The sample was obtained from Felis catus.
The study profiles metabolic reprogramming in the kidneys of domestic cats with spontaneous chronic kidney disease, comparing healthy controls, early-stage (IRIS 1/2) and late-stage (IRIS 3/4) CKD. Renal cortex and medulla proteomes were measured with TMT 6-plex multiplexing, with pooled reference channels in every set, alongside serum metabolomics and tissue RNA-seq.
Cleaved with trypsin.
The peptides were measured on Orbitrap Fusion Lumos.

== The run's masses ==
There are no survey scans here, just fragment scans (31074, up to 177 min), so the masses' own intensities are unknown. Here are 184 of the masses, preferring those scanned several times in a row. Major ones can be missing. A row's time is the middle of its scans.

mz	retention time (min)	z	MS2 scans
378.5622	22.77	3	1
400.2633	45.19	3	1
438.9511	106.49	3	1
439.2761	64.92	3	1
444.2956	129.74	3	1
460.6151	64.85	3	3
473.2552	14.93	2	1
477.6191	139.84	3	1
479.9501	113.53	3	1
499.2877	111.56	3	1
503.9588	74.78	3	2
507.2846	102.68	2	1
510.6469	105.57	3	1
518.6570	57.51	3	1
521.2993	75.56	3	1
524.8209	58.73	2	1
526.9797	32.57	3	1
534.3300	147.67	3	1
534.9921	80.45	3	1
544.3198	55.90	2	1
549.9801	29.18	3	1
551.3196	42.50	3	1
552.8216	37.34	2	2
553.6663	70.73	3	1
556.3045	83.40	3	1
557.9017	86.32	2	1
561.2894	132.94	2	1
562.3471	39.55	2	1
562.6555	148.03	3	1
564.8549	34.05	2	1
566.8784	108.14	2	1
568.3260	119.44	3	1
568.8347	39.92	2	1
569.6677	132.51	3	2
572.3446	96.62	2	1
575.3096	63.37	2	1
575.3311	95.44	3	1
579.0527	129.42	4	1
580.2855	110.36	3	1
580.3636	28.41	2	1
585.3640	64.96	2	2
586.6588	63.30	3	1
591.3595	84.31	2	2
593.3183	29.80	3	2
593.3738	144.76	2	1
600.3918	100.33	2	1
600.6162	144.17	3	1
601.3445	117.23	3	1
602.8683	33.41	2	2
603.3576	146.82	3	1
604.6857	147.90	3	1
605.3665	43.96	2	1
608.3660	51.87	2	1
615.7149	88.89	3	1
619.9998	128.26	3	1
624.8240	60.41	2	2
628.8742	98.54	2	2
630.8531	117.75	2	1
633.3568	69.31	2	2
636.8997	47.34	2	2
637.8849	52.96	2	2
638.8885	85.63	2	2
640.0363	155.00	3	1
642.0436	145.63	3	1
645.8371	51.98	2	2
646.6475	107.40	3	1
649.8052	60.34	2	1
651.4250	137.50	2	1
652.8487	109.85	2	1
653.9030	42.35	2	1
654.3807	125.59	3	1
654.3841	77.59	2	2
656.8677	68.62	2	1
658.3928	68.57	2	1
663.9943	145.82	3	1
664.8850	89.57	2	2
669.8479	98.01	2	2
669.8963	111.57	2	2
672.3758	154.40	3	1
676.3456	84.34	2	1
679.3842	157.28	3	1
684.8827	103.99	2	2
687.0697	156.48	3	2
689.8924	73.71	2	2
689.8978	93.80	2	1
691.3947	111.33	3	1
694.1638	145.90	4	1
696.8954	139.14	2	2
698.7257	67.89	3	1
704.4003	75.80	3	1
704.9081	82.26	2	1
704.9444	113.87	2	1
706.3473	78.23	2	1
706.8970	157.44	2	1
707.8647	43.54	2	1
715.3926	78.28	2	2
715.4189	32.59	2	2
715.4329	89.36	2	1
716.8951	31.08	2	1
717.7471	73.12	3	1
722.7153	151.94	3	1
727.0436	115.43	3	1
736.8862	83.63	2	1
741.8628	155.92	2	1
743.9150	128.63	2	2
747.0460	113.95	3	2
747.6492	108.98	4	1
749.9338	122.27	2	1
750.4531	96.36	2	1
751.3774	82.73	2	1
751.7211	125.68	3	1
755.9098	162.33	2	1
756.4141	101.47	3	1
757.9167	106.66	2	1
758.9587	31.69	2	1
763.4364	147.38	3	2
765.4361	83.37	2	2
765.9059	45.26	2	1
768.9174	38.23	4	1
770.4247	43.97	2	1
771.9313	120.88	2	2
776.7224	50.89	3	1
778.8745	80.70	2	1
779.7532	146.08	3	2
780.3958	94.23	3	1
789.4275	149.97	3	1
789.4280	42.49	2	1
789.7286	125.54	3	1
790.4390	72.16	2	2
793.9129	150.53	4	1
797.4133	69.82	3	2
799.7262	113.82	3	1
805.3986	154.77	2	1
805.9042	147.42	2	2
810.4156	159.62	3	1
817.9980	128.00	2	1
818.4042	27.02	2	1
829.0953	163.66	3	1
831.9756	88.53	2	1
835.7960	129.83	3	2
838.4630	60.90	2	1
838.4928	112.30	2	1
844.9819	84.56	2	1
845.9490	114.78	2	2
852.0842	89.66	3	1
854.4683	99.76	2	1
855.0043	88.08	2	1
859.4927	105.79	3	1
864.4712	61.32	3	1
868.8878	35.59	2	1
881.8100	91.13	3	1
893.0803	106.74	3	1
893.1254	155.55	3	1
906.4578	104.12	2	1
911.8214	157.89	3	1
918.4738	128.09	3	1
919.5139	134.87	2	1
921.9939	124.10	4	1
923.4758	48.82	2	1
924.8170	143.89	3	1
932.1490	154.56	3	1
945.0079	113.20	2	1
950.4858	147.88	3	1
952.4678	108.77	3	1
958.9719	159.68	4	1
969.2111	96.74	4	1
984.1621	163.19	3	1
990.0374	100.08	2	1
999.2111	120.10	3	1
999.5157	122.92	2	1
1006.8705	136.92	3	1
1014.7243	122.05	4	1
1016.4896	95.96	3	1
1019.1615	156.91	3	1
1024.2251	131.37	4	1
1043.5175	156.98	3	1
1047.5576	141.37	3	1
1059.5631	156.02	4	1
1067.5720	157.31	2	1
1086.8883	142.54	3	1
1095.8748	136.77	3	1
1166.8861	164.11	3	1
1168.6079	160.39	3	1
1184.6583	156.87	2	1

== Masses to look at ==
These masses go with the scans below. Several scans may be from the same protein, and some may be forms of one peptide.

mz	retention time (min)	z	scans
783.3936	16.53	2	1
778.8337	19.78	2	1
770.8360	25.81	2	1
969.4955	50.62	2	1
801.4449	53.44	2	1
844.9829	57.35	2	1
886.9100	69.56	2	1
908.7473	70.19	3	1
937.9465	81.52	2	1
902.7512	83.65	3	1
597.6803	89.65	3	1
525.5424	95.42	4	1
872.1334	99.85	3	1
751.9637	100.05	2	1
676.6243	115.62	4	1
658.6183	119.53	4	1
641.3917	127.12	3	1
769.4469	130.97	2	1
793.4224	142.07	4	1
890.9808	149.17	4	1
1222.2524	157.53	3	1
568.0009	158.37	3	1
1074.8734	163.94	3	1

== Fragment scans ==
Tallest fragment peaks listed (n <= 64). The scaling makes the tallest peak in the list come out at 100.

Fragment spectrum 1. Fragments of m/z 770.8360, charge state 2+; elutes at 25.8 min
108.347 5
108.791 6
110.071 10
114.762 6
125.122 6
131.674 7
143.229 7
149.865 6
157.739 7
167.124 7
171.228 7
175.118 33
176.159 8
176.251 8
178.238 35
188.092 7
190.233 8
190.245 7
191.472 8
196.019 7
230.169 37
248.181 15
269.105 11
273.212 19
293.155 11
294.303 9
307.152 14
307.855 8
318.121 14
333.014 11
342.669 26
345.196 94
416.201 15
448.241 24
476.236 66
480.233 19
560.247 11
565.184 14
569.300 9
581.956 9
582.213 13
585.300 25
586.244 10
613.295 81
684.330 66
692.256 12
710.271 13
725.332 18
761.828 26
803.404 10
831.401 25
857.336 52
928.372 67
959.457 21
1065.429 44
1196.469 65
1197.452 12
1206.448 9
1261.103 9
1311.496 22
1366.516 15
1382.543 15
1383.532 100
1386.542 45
Ions assigned:
  175.118 y1
  582.213 y4
  710.271 y5
  857.336 y6
  928.372 y7
  1065.429 y8
  1196.469 y9
  345.196 b1
  476.236 b2
  613.295 b3
  684.330 b4
  831.401 b5
  416.201 b5^2
  959.457 b6
  480.233 b6^2
  560.247 b7^2
  318.121 y2-NH3
  565.184 y4-NH3
  692.256 y5-H2O
  448.241 a2
  585.300 a3
  803.404 a5
  761.828 p-H2O^2
  269.105 internal-MH
  110.071 Imm-H
  230.169 tag ion
What it could be: {"(tmt)-DMHAFQC(cam)SC(cam)R": 0.99}
Source protein: Phenazine biosynthesis like protein domain containing (PBLD, A0ABI7ZBV2)

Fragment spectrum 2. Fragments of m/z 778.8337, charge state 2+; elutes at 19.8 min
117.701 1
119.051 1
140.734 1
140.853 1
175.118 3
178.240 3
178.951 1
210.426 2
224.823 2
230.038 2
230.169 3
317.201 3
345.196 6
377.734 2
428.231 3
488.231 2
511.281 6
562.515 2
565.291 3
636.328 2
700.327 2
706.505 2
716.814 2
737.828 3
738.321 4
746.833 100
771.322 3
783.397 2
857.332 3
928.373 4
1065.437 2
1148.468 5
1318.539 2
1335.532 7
Compared with scan 1, the neutral mass is about 16.00 Da heavier. The peaks in common include that scan's b1, y1, y6, y7 and y8. Shifted by that mass, divided by the ion's charge: that scan's b4 to 700.327, b6^2 to 488.231.
Ions assigned:
  175.118 y1
  857.332 y6
  928.373 y7
  1065.437 y8
  345.196 b1
  700.327 b4
  488.231 b6^2
  1148.468 y9-CH4SO
  428.231 b2-CH4SO
  565.291 b3-CH4SO
  636.328 b4-CH4SO
  783.397 b5-CH4SO
  1318.539 b9-CH4SO
  317.201 a1
  746.833 p-CH4SO^2
  230.169 tag ion
What it could be: {"(tmt)-DM(ox)HAFQC(cam)SC(cam)R": 0.90}
Source protein: Phenazine biosynthesis like protein domain containing (PBLD, A0ABI7ZBV2)

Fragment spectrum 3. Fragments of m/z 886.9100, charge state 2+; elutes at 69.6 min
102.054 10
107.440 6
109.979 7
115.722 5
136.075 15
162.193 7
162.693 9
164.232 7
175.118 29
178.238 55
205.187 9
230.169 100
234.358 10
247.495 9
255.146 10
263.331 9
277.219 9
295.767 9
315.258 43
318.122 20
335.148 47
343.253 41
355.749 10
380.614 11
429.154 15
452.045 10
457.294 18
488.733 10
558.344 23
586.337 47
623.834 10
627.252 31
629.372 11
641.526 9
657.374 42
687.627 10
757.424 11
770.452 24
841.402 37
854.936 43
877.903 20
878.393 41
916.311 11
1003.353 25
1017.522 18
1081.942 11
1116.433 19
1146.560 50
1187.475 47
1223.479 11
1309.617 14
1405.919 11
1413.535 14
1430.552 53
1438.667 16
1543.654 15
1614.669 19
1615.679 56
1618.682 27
Ions assigned:
  175.118 y1
  335.148 y2
  627.252 y4
  1003.353 y7
  1116.433 y8
  1187.475 y9
  1430.552 y11
  343.253 b1
  457.294 b2
  586.337 b3
  657.374 b4
  770.452 b5
  1017.522 b7
  1146.560 b8
  1309.617 b9
  1438.667 b10
  318.122 y2-NH3
  1413.535 y11-NH3
  315.258 a1
  558.344 a3
  877.903 p-H2O^2
  878.393 p-NH3^2
  102.054 Imm-E
  136.075 Imm-Y
  230.169 tag ion
What it could be: {"(tmt)-INEALSC(cam)EYEC(cam)R": 0.99}
Source protein: Family with sequence similarity 98 member B (FAM98B, A0ABI7YT72)

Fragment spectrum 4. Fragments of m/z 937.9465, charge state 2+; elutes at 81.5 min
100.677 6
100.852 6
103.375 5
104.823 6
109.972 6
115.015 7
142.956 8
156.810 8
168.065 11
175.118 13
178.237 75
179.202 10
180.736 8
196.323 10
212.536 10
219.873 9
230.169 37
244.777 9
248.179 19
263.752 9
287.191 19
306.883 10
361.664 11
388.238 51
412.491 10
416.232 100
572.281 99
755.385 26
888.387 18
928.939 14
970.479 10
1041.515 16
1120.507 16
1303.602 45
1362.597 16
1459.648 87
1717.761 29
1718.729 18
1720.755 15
Ions assigned:
  175.118 y1
  572.281 y4
  1120.507 y9
  1362.597 y12
  1459.648 y13
  287.191 b1
  416.232 b2
  755.385 b6
  970.479 b8
  1041.515 b9
  1303.602 b11
  888.387 y7-NH3
  388.238 a2
  928.939 p-H2O^2
  230.169 tag ion
What it could be: {"(tmt)-GEPGGQSQAFDFYSR": 0.99}
Source protein: Phenazine biosynthesis like protein domain containing (PBLD, A0ABI7ZBV2)

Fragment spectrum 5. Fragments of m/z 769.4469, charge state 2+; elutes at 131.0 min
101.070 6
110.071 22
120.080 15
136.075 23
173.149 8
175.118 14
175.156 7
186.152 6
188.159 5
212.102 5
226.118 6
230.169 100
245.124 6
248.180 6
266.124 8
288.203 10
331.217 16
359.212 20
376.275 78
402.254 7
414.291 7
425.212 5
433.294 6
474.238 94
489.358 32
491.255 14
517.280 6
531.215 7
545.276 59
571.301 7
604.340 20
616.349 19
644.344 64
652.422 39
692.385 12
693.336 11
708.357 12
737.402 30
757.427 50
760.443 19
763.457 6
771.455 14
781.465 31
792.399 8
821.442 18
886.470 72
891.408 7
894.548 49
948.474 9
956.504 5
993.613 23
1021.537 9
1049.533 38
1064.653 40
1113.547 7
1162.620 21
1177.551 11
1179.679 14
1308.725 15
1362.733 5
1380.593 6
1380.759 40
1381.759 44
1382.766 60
Ions assigned:
  376.275 y1
  489.358 y2
  652.422 y3
  781.465 y4
  894.548 y5
  993.613 y6
  1064.653 y7
  1179.679 y8
  359.212 b1
  474.238 b2
  545.276 b3
  644.344 b4
  757.427 b5
  886.470 b6
  1049.533 b7
  1162.620 b8
  763.457 y4-H2O
  331.217 a1
  517.280 a3
  616.349 a4
  1021.537 a7
  760.443 p-H2O^2
  136.075 Imm-Y
  230.169 tag ion
What it could be: {"(tmt)-EDAVLEYLK(tmt)": 0.99}
Source protein: FERM domain-containing protein (MSN, A0ABI7X2K5)

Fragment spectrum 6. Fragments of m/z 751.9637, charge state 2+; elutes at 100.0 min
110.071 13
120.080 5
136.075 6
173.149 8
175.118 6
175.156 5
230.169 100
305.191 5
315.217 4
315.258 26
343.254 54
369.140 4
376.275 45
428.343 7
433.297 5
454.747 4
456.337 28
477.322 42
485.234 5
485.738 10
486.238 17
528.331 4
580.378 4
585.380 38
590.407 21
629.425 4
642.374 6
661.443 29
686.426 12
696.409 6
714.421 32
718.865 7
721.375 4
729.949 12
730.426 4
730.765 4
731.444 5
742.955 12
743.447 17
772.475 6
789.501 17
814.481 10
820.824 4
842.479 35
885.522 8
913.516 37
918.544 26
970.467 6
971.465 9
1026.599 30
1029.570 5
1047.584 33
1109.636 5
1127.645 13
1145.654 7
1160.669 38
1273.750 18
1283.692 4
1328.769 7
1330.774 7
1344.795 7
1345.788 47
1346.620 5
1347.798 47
Ions assigned:
  376.275 y1
  477.322 y2
  590.407 y3
  661.443 y4
  789.501 y5
  918.544 y6
  1047.584 y7
  1160.669 y8
  343.254 b1
  456.337 b2
  585.380 b3
  714.421 b4
  842.479 b5
  913.516 b6
  1026.599 b7
  1127.645 b8
  772.475 y5-NH3
  1029.570 y7-H2O
  696.409 b4-H2O
  1109.636 b8-H2O
  315.258 a1
  428.343 a2
  686.426 a4
  814.481 a5
  885.522 a6
  742.955 p-H2O^2
  743.447 p-NH3^2
  230.169 tag ion
What it could be: {"(tmt)-LLEEQALTK(tmt)": 0.99}
Source protein: Family with sequence similarity 98 member B (FAM98B, A0ABI7YT72)

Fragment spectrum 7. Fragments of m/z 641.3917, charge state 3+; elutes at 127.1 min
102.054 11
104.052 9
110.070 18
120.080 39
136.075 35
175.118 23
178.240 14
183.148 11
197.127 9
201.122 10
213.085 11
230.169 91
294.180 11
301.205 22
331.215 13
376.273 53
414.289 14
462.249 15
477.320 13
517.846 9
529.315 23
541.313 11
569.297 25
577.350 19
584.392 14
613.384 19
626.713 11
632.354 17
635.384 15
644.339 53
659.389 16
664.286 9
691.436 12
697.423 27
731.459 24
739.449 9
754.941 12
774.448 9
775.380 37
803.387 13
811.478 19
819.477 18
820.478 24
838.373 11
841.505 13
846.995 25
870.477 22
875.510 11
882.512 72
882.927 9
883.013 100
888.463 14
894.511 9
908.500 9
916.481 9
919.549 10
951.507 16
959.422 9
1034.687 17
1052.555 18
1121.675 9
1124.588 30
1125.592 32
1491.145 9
Ions assigned:
  376.273 y1
  1034.687 y5
  517.846 y5^2
  697.423 y8^2
  754.941 y9^2
  811.478 y10^2
  301.205 b1
  414.289 b2
  529.315 b3
  644.339 b4
  775.380 b5
  888.463 b6
  635.384 p-H2O^3
  104.052 Imm-M
  230.169 tag ion
What it could be: {"(tmt)-ALDDMISTLK(tmt)K(tmt)": 0.99}
Source protein: T-complex protein 1 subunit gamma (CCT3, A0ABI7XF76)
Probably mixed in: (tmt)-LLQFYAETC(cam)PAPER, 3+, precursor 642.00. Ions: y1 175.118, y5 569.297, b3 584.392, b4 731.459, y8 959.422

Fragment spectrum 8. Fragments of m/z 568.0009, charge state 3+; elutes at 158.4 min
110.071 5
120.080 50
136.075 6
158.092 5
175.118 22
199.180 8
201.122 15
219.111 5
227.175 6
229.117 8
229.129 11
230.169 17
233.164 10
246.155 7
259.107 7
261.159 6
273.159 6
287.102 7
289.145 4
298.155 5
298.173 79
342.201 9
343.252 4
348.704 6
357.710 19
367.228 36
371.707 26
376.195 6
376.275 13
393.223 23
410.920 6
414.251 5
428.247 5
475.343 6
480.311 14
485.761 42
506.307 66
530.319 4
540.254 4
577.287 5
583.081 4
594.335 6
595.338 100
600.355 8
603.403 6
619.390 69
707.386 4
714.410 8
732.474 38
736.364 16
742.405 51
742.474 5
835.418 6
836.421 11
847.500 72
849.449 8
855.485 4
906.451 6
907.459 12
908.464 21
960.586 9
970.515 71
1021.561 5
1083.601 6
Ions assigned:
  175.118 y1
  246.155 y2
  393.223 y3
  506.307 y4
  619.390 y5
  732.474 y6
  847.500 y7
  960.586 y8
  367.228 b1
  480.311 b2
  595.338 b3
  298.173 b3^2
  742.405 b4
  371.707 b4^2
  855.485 b5
  428.247 b5^2
  970.515 b6
  485.761 b6^2
  1083.601 b7
  158.092 y1-NH3
  229.129 y2-NH3
  376.195 y3-NH3
  714.410 a4
  199.180 internal-IL-CO
  201.122 internal-LD-CO
  219.111 internal-FA
  227.175 internal-IL
  229.117 internal-LD
  233.164 internal-FL-CO
  261.159 internal-FL
  342.201 internal-LDI
  110.071 Imm-H
  120.080 Imm-F
  230.169 tag ion
What it could be: {"(tmt)-HLDFLDILLFAR": 0.99}
Source protein: Cytochrome P450 family 4 subfamily A member 11 (CYP4A11, A0ABI7ZPL5)

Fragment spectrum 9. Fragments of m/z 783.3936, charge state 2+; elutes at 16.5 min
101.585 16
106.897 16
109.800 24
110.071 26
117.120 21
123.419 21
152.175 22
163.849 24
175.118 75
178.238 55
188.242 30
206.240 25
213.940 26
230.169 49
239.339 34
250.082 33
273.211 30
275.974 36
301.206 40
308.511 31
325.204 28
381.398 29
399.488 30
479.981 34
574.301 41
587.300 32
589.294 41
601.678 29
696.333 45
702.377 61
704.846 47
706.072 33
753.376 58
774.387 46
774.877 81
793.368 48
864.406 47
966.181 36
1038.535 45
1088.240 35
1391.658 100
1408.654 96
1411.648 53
Ions assigned:
  175.118 y1
  793.368 y6
  864.406 y7
  301.206 b1
  589.294 b3
  702.377 b4
  1038.535 b7
  1391.658 b10
  696.333 b10^2
  273.211 a1
  774.387 p-H2O^2
  774.877 p-NH3^2
  110.071 Imm-H
  230.169 tag ion
What it could be: {"(tmt)-AC(cam)QIAHQHTDR": 0.99}
Source protein: Cytochrome P450 family 4 subfamily A member 11 (CYP4A11, A0ABI7ZPL5)

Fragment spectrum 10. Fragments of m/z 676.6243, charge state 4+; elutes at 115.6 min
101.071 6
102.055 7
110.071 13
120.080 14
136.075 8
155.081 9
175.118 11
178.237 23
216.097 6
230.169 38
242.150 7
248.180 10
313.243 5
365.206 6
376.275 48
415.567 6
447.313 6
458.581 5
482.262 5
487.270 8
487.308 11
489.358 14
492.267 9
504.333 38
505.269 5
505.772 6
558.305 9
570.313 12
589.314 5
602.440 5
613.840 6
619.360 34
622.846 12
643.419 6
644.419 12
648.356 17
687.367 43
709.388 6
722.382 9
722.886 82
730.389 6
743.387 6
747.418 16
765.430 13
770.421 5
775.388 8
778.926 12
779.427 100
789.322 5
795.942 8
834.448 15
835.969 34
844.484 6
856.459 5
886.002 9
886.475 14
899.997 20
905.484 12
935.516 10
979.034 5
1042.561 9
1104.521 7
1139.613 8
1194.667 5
Ions assigned:
  376.275 y1
  504.333 y2
  619.360 y3
  747.418 y4
  834.448 y5
  905.484 y6
  487.270 b2
  558.305 b3
  622.846 b7^2
  687.367 b8^2
  722.886 b9^2
  779.427 b10^2
  835.969 b11^2
  899.997 b12^2
  935.516 b13^2
  979.034 b14^2
  487.308 y2-NH3
  365.206 y4-H2O^2
  613.840 b7-H2O^2
  770.421 b10-H2O^2
  216.097 internal-SQ
  242.150 internal-LQ
  101.071 Imm-Q
  102.055 Imm-E
  230.169 tag ion
What it could be: {"(tmt)-QEAEEAK(tmt)EALLQASQDQK(tmt)": 0.99}
Source protein: FERM domain-containing protein (MSN, A0ABI7X2K5)

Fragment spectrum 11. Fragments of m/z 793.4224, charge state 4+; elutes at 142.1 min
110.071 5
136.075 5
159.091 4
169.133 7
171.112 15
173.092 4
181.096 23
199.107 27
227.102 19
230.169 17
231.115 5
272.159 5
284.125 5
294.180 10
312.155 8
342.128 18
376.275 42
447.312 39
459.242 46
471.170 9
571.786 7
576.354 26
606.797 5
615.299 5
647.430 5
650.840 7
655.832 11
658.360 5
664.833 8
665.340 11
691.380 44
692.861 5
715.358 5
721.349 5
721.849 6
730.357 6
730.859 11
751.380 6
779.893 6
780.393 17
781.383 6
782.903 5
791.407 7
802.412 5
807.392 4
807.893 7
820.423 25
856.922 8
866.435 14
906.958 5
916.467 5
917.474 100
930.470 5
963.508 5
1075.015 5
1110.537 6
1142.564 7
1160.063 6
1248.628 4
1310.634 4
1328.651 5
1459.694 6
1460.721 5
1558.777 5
Ions assigned:
  376.275 y1
  447.312 y2
  576.354 y3
  691.380 y4
  820.423 y5
  917.474 y6
  459.242 y6^2
  171.112 b2
  272.159 b3
  802.412 y5-H2O
  751.380 b7-H2O
  791.407 b13-H2O^2
  856.922 b14-H2O^2
  906.958 b15-NH3^2
  173.092 internal-AT
  181.096 internal-TP-H2O
  199.107 internal-TP
  227.102 internal-PE
  231.115 internal-VM
  312.155 internal-PVD
  342.128 internal-PED
  471.170 internal-PEDE
  159.091 Imm-W
  230.169 tag ion
What it could be: {"VATPVDWK(tmt)DGDSVMVLPTIPEDEAK(tmt)": 0.90}
Source protein: Peroxiredoxin-6 (PRDX6, A0ABI7WDJ7)

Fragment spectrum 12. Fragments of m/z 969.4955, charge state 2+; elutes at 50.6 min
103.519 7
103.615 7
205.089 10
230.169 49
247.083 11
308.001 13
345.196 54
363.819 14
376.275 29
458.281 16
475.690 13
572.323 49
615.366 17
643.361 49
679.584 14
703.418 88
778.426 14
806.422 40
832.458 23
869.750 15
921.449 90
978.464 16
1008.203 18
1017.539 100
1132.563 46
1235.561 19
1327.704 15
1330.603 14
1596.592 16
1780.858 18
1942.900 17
Ions assigned:
  376.275 y1
  703.418 y4
  832.458 y5
  1017.539 y7
  1132.563 y8
  345.196 b1
  458.281 b2
  572.323 b3
  643.361 b4
  806.422 b5
  921.449 b6
  978.464 b7
  1235.561 b9
  615.366 a4
  778.426 a5
  230.169 tag ion
What it could be: {"(tmt)-DINAYN(deam)GQEPTEK(tmt)": 0.99}
Source protein: Peroxiredoxin-6 (PRDX6, A0ABI7WDJ7)

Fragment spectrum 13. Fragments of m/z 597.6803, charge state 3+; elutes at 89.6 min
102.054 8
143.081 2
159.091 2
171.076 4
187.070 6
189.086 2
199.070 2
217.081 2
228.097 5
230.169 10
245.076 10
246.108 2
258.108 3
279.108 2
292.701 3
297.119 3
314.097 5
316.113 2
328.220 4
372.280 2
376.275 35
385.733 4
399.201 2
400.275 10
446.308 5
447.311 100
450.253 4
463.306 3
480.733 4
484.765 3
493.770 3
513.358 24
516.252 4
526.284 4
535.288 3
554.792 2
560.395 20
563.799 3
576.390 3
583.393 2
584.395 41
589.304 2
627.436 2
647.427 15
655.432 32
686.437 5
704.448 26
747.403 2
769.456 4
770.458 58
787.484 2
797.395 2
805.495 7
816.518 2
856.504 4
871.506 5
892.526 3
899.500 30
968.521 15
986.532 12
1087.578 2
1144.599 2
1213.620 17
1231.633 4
Ions assigned:
  376.275 y1
  447.311 y2
  560.395 y3
  647.427 y4
  704.448 y5
  805.495 y6
  892.526 y7
  400.275 b2
  513.358 b3
  584.395 b4
  655.432 b5
  770.458 b6
  899.500 b7
  986.532 b8
  1087.578 b9
  1144.599 b10
  1231.633 b11
  686.437 y5-H2O
  787.484 y6-H2O
  968.521 b8-H2O
  1213.620 b11-H2O
  372.280 a2
  627.436 a5
  871.506 a7
  143.081 internal-AA
  171.076 internal-ST-H2O
  187.070 internal-AD
  189.086 internal-ST
  199.070 internal-ES-H2O
  217.081 internal-ES
  228.097 internal-STG-H2O
  245.076 internal-DE
  246.108 internal-STG
  258.108 internal-AAD
  316.113 internal-ADE
  102.054 Imm-E
  230.169 tag ion
What it could be: {"(tmt)-GILAADESTGSIAK(tmt)": 0.99}
Source protein: Fructose-bisphosphate aldolase (ALDOA, A0ABI7ZTN8)

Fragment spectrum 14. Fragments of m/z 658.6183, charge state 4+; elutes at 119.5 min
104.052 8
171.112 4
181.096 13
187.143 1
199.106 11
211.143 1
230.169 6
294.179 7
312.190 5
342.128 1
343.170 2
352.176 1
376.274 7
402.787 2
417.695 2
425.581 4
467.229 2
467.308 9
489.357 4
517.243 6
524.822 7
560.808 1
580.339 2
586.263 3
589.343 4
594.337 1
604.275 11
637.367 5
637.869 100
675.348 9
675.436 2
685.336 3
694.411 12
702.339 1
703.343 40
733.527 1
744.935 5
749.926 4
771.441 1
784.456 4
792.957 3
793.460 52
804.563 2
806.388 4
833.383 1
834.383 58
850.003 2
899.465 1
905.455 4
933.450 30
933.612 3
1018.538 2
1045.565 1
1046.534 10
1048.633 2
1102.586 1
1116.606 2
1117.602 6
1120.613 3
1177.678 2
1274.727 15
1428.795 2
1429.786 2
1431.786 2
Ions assigned:
  376.274 y1
  733.527 y2
  804.563 y3
  402.787 y3^2
  933.612 y4
  467.308 y4^2
  1048.633 y5
  524.822 y5^2
  1177.678 y6
  589.343 y6^2
  1274.727 y7
  637.869 y7^2
  425.581 y7^3
  694.411 y8^2
  744.935 y9^2
  793.460 y10^2
  850.003 y11^2
  517.243 b3
  604.275 b4
  703.343 b5
  834.383 b6
  933.450 b7
  1046.534 b8
  580.339 y6-H2O^2
  784.456 y10-H2O^2
  586.263 b4-H2O
  685.336 b5-H2O
  675.348 a5
  806.388 a6
  905.455 a7
  1018.538 a8
  171.112 internal-PT-CO
  181.096 internal-PT-H2O
  199.106 internal-PT
  211.143 internal-LP
  294.179 internal-LPT-H2O
  312.190 internal-LPT
  342.128 internal-PED
  899.465 internal-PEDEAK(tmt)
  104.052 Imm-M
  230.169 tag ion
What it could be: {"(tmt)-DGDSVMVLPTIPEDEAK(tmt)K(tmt)": 0.99}
Source protein: Peroxiredoxin-6 (PRDX6, A0ABI7WDJ7)

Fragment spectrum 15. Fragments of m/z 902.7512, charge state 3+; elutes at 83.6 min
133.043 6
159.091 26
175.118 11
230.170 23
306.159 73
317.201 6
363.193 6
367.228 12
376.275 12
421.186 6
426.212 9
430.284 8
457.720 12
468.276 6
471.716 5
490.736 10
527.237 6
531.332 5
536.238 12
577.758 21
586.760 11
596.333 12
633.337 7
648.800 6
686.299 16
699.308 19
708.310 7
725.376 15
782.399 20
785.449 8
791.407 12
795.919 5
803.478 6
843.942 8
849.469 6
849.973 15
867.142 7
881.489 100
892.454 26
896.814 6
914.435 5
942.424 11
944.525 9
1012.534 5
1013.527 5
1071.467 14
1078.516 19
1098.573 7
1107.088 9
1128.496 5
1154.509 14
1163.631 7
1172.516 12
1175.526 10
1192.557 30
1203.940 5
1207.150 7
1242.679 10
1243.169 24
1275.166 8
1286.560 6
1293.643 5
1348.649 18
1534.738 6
Ions assigned:
  175.118 y1
  306.159 y2
  421.186 y3
  633.337 y5
  791.407 y7
  892.454 y8
  1078.516 y10
  1192.557 y11
  1348.649 y13
  1534.738 y14
  367.228 b1
  468.276 b2
  596.333 b3
  725.376 b4
  363.193 b4^2
  782.399 b5
  942.424 b6
  471.716 b6^2
  1071.467 b7
  536.238 b7^2
  1172.516 b8
  586.760 b8^2
  708.310 b10^2
  1175.526 y11-NH3
  527.237 b7-H2O^2
  1154.509 b8-H2O
  577.758 b8-H2O^2
  699.308 b10-H2O^2
  914.435 a6
  133.043 Imm-C(cam)
  159.091 Imm-W
  230.170 tag ion
What it could be: {"(tmt)-HTQEGC(cam)ETWGVNGETGTLVDMR": 0.99}
Source protein: T-complex protein 1 subunit gamma (CCT3, A0ABI7XF76)

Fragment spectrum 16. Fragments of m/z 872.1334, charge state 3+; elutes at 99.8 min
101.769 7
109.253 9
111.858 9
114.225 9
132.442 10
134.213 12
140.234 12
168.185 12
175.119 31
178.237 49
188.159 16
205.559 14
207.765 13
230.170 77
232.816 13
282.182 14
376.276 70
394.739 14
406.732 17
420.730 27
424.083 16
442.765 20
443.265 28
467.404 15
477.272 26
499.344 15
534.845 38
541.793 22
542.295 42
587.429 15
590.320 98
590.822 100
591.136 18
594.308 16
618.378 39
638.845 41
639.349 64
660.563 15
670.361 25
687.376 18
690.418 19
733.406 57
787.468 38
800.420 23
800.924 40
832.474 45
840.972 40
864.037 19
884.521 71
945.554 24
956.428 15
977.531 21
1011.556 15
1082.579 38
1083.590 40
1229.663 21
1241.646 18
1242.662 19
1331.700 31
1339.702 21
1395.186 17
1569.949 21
Ions assigned:
  376.276 y1
  690.418 y3
  787.468 y4
  884.521 y5
  442.765 y5^2
  1241.646 y8
  420.730 b6^2
  477.272 b7^2
  1082.579 b8
  541.793 b8^2
  590.320 b9^2
  638.845 b10^2
  687.376 b11^2
  800.420 b13^2
  230.170 tag ion
  590.822 b9^2 iso1
  639.349 b10^2 iso1
  800.924 b13^2 iso1
  1083.590 b8 iso1
What it could be: {"(tmt)-GGRPNEIEPPPPEMPPWQK(tmt)": 0.99}
Source protein: Family with sequence similarity 98 member B (FAM98B, A0ABI7YT72)

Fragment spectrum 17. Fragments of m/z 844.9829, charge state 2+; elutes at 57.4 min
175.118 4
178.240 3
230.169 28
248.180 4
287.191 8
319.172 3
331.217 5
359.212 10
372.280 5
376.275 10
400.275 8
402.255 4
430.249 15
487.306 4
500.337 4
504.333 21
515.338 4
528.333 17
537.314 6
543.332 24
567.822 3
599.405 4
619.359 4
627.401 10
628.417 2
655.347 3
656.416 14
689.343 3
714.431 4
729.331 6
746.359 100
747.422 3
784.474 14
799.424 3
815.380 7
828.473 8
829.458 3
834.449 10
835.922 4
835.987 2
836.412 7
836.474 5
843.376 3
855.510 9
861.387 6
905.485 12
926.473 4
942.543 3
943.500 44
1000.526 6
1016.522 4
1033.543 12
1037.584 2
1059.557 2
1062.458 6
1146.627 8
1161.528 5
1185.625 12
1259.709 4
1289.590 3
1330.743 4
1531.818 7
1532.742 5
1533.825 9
Against scan 10, this peptide measures about 1014.52 Da lighter. The peaks in common include scan 10's y1, y2, y3, y4, y5 and y6.
Ions assigned:
  376.275 y1
  504.333 y2
  619.359 y3
  747.422 y4
  834.449 y5
  905.485 y6
  1033.543 y7
  1146.627 y8
  1259.709 y9
  1330.743 y10
  359.212 b1
  430.249 b2
  543.332 b3
  656.416 b4
  784.474 b5
  855.510 b6
  942.543 b7
  1185.625 b9
  487.306 y2-NH3
  1016.522 y7-NH3
  331.217 a1
  402.255 a2
  515.338 a3
  628.417 a4
  836.474 p-NH3^2
  230.169 tag ion
What it could be: {"(tmt)-EALLQASQDQK(tmt)": 0.99}
Source protein: FERM domain-containing protein (MSN, A0ABI7X2K5)

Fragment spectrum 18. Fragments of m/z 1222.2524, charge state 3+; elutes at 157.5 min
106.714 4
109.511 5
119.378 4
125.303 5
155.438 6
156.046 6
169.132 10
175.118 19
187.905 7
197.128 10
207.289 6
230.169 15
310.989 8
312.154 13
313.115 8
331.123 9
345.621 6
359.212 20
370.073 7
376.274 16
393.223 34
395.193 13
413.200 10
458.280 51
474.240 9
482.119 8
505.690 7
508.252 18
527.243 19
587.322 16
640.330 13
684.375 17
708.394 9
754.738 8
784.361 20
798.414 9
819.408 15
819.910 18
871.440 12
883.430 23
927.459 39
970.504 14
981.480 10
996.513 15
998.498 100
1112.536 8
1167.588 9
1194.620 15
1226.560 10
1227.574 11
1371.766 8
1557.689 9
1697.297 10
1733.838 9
Ions assigned:
  175.118 y1
  393.223 y3
  508.252 y4
  784.361 y6
  883.430 y7
  996.513 y8
  1226.560 y10
  359.212 b1
  458.280 b2
  684.375 b4
  798.414 b5
  927.459 b6
  998.498 b7
  1194.620 b9
  970.504 a7
  169.132 internal-VP-CO
  197.128 internal-VP
  312.154 internal-PVD
  313.115 internal-DTN-H2O
  331.123 internal-DTN
  413.200 internal-PVDT
  527.243 internal-PVDTN
  640.330 internal-PVDTNL
  230.169 tag ion
What it could be: {"(tmt)-EVPENEAPVDTNLIELDTNDDDIVFEDFAR at M+1": 0.90}
Source protein: Beta-arrestin-1 (ARRB1, A0ABI8A6F0)

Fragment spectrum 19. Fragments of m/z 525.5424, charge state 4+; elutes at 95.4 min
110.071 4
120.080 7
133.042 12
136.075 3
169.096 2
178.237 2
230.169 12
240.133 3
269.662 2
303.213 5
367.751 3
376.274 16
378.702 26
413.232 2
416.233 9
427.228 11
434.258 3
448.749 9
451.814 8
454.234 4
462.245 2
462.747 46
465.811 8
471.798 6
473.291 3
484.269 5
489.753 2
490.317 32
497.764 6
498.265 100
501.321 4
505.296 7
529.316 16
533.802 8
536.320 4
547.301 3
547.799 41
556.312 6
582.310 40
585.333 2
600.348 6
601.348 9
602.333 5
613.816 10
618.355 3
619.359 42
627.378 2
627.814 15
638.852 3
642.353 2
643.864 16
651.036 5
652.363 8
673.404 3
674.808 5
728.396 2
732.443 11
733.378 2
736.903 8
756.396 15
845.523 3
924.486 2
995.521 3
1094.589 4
Ions assigned:
  376.274 y1
  490.317 y2
  619.359 y3
  732.443 y4
  845.523 y5
  585.333 b3
  642.353 b4
  756.396 b5
  378.702 b5^2
  427.228 b6^2
  924.486 b7
  462.747 b7^2
  995.521 b8
  498.265 b8^2
  1094.589 b9
  547.799 b9^2
  627.814 b10^2
  473.291 y2-NH3
  601.348 y3-H2O
  602.333 y3-NH3
  454.234 b7-NH3^2
  489.753 b8-NH3^2
  169.096 internal-PA
  240.133 internal-PAA
  110.071 Imm-H
  120.080 Imm-F
  133.042 Imm-C(cam)
  230.169 tag ion
What it could be: {"(tmt)-AFHGNPAAVC(cam)LLENK(tmt)": 0.99}
Source protein: Phenazine biosynthesis like protein domain containing (PBLD, A0ABI7ZBV2)

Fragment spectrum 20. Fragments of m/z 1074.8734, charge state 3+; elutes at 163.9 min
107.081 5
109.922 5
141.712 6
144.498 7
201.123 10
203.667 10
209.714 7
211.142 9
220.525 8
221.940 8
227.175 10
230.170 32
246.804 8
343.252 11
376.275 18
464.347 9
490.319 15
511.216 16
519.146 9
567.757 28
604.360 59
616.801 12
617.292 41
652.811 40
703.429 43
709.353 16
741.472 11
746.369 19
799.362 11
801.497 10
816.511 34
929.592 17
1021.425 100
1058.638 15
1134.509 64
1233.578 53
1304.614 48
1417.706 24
Ions assigned:
  376.275 y1
  490.319 y2
  604.360 y3
  703.429 y4
  816.511 y5
  929.592 y6
  1058.638 y7
  343.252 b1
  746.369 b4
  1021.425 b6
  1134.509 b7
  1233.578 b8
  1304.614 b9
  1417.706 b10
  227.175 internal-LL
  519.146 internal-QDC(cam)D
  230.170 tag ion
What it could be: {"(tmt)-IC(cam)QDC(cam)DLVALLEDDSGMELLVNNK(tmt)": 0.99}
Source protein: UBR-type domain-containing protein (UBR4, A0ABI7ZK53)

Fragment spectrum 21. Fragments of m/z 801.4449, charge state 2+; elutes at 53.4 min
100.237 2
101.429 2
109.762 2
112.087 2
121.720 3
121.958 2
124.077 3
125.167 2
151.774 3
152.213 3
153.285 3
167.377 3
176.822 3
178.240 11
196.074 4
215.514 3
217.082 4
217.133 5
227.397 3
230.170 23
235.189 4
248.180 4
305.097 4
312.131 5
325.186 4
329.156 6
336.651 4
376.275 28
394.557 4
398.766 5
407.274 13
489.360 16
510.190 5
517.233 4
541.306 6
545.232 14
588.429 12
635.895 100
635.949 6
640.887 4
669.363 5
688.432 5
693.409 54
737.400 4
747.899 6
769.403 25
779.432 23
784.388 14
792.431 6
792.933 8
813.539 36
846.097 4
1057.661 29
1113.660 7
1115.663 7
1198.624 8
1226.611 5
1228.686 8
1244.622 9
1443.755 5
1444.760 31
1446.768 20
Ions assigned:
  376.275 y1
  489.360 y2
  588.429 y3
  813.539 y5
  1057.661 y7
  635.895 y9^2
  693.409 y10^2
  217.082 b2
  545.232 b5
  1226.611 b11
  517.233 a5
  1198.624 a11
  792.933 p-NH3^2
  325.186 internal-PQV
  329.156 internal-DGR
  112.087 Imm-R-NH3
  230.170 tag ion
What it could be: {"TDDGRPFPQVIK(tmt)": 0.99}
Source protein: Fructose-bisphosphate aldolase (ALDOA, A0ABI7ZTN8)

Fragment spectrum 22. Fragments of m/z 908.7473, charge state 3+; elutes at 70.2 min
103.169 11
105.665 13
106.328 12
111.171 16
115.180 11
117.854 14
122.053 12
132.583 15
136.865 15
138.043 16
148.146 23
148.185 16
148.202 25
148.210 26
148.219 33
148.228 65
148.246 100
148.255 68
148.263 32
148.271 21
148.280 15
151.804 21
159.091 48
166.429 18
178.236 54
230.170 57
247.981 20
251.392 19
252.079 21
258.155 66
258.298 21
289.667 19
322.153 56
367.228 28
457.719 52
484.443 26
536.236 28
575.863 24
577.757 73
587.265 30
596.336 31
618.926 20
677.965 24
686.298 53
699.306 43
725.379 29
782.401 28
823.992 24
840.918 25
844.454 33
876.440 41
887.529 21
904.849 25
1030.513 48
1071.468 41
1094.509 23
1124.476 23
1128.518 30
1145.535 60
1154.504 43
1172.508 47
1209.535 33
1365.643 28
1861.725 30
Ions assigned:
  322.153 y2
  1094.509 y10
  1209.535 y11
  1365.643 y13
  367.228 b1
  596.336 b3
  725.379 b4
  782.401 b5
  1071.468 b7
  536.236 b7^2
  1172.508 b8
  258.155 y2-CH4SO
  844.454 y8-CH4SO
  1030.513 y10-CH4SO
  1145.535 y11-CH4SO
  289.667 b3-H2O^2
  1154.504 b8-H2O
  577.757 b8-H2O^2
  699.306 b10-H2O^2
  159.091 Imm-W
  230.170 tag ion
What it could be: {"(tmt)-HTQEGC(cam)ETWGVN(deam)GETGTLVDM(ox)R at M+1": 0.60, "another sequence or form": 0.40}
Source protein: T-complex protein 1 subunit gamma (CCT3, A0ABI7XF76), if the peptide is right

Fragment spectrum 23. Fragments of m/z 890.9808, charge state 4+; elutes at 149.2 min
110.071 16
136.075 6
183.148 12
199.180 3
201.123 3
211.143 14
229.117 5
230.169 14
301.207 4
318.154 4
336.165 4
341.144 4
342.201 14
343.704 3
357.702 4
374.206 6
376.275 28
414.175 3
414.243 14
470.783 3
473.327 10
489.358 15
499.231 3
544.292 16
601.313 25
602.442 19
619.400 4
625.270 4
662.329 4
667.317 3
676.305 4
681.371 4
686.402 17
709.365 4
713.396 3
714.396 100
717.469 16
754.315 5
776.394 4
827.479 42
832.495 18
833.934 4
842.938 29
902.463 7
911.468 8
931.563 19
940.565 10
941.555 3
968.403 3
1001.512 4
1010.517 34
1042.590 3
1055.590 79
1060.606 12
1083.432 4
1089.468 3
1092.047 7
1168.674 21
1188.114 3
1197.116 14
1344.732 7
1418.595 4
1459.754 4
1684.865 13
Ions assigned:
  376.275 y1
  489.358 y2
  602.442 y3
  717.469 y4
  832.495 y5
  931.563 y6
  1060.606 y7
  1344.732 y9
  1459.754 y10
  1684.865 y12
  842.938 y12^2
  911.468 y13^2
  1010.517 y15^2
  1092.047 y16^2
  1197.116 y18^2
  301.207 b1
  544.292 b3
  601.313 b4
  714.396 b5
  827.479 b6
  940.565 b7
  1055.590 b8
  1168.674 b9
  1042.590 y7-H2O
  833.934 y12-H2O^2
  902.463 y13-H2O^2
  1001.512 y15-H2O^2
  1188.114 y18-H2O^2
  686.402 a5
  183.148 internal-LP-CO
  201.123 internal-LD-CO
  211.143 internal-LP
  229.117 internal-LD
  318.154 internal-PTH-H2O
  336.165 internal-PTH
  341.144 internal-PQD
  342.201 internal-ILD
  374.206 internal-PLY
  414.175 internal-FHE
  499.231 internal-YPTH
  625.270 internal-PQDFH
  676.305 internal-PTHPQD
  709.365 internal-PLYPTH
  754.315 internal-PQDFHE
  110.071 Imm-H
  136.075 Imm-Y
  230.169 tag ion
What it could be: {"(tmt)-AQDGIILDLPLYPTHPQDFHEVDDLIK(tmt)": 0.99}
Source protein: Phenazine biosynthesis like protein domain containing (PBLD, A0ABI7ZBV2)

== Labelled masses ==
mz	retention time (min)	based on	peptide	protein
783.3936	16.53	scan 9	(tmt)-AC(cam)QIAHQHTDR	CYP4A11
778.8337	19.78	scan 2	(tmt)-DM(ox)HAFQC(cam)SC(cam)R	PBLD
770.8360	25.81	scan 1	(tmt)-DMHAFQC(cam)SC(cam)R	PBLD
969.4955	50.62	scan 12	(tmt)-DINAYN(deam)GQEPTEK(tmt)	PRDX6
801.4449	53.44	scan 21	TDDGRPFPQVIK(tmt)	ALDOA
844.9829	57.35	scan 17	(tmt)-EALLQASQDQK(tmt)	MSN
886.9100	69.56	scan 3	(tmt)-INEALSC(cam)EYEC(cam)R	FAM98B
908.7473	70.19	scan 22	(tmt)-HTQEGC(cam)ETWGVN(deam)GETGTLVDM(ox)R at M+1 (uncertain)	CCT3, if the peptide is right
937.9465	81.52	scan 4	(tmt)-GEPGGQSQAFDFYSR	PBLD
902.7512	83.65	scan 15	(tmt)-HTQEGC(cam)ETWGVNGETGTLVDMR	CCT3
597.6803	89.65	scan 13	(tmt)-GILAADESTGSIAK(tmt)	ALDOA
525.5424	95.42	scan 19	(tmt)-AFHGNPAAVC(cam)LLENK(tmt)	PBLD
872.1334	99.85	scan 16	(tmt)-GGRPNEIEPPPPEMPPWQK(tmt)	FAM98B
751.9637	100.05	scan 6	(tmt)-LLEEQALTK(tmt)	FAM98B
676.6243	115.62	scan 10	(tmt)-QEAEEAK(tmt)EALLQASQDQK(tmt)	MSN
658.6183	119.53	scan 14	(tmt)-DGDSVMVLPTIPEDEAK(tmt)K(tmt)	PRDX6
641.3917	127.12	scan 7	(tmt)-ALDDMISTLK(tmt)K(tmt)	CCT3
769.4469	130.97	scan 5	(tmt)-EDAVLEYLK(tmt)	MSN
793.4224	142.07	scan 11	VATPVDWK(tmt)DGDSVMVLPTIPEDEAK(tmt)	PRDX6
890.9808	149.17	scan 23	(tmt)-AQDGIILDLPLYPTHPQDFHEVDDLIK(tmt)	PBLD
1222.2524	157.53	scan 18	(tmt)-EVPENEAPVDTNLIELDTNDDDIVFEDFAR at M+1	ARRB1
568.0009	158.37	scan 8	(tmt)-HLDFLDILLFAR	CYP4A11
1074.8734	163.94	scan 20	(tmt)-IC(cam)QDC(cam)DLVALLEDDSGMELLVNNK(tmt)	UBR4

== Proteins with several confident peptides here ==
- Scans 1, 2, 4, 19 and 23: 4 peptides of Phenazine biosynthesis like protein domain containing (PBLD, A0ABI7ZBV2). These scans cover residues 15-29, 115-141, 202-216 and 249-258 of its 288 residues.
- Scans 3, 6 and 16: 3 peptides of Family with sequence similarity 98 member B (FAM98B, A0ABI7YT72). These scans cover residues 29-37, 210-221 and 309-327 of its 433 residues.
- Scans 5, 10 and 17: 3 peptides of FERM domain-containing protein (MSN, A0ABI7X2K5). These scans cover residues 261-269 and 470-487 of its 653 residues.
- Scans 7 and 15: 2 peptides of T-complex protein 1 subunit gamma (CCT3, A0ABI7XF76). These scans cover residues 129-139 and 470-491 of its 545 residues. Scan 22 may belong here too.
- Scans 8 and 9: 2 peptides of Cytochrome P450 family 4 subfamily A member 11 (CYP4A11, A0ABI7ZPL5). These scans cover residues 255-265 and 288-299 of its 510 residues.
- Scans 11, 12 and 14: 3 peptides of Peroxiredoxin-6 (PRDX6, A0ABI7WDJ7). These scans cover residues 85-97 and 175-200 of its 224 residues.
- Scans 13 and 21: 2 peptides of Fructose-bisphosphate aldolase (ALDOA, A0ABI7ZTN8). These scans cover residues 108-121 and 167-178 of its 443 residues.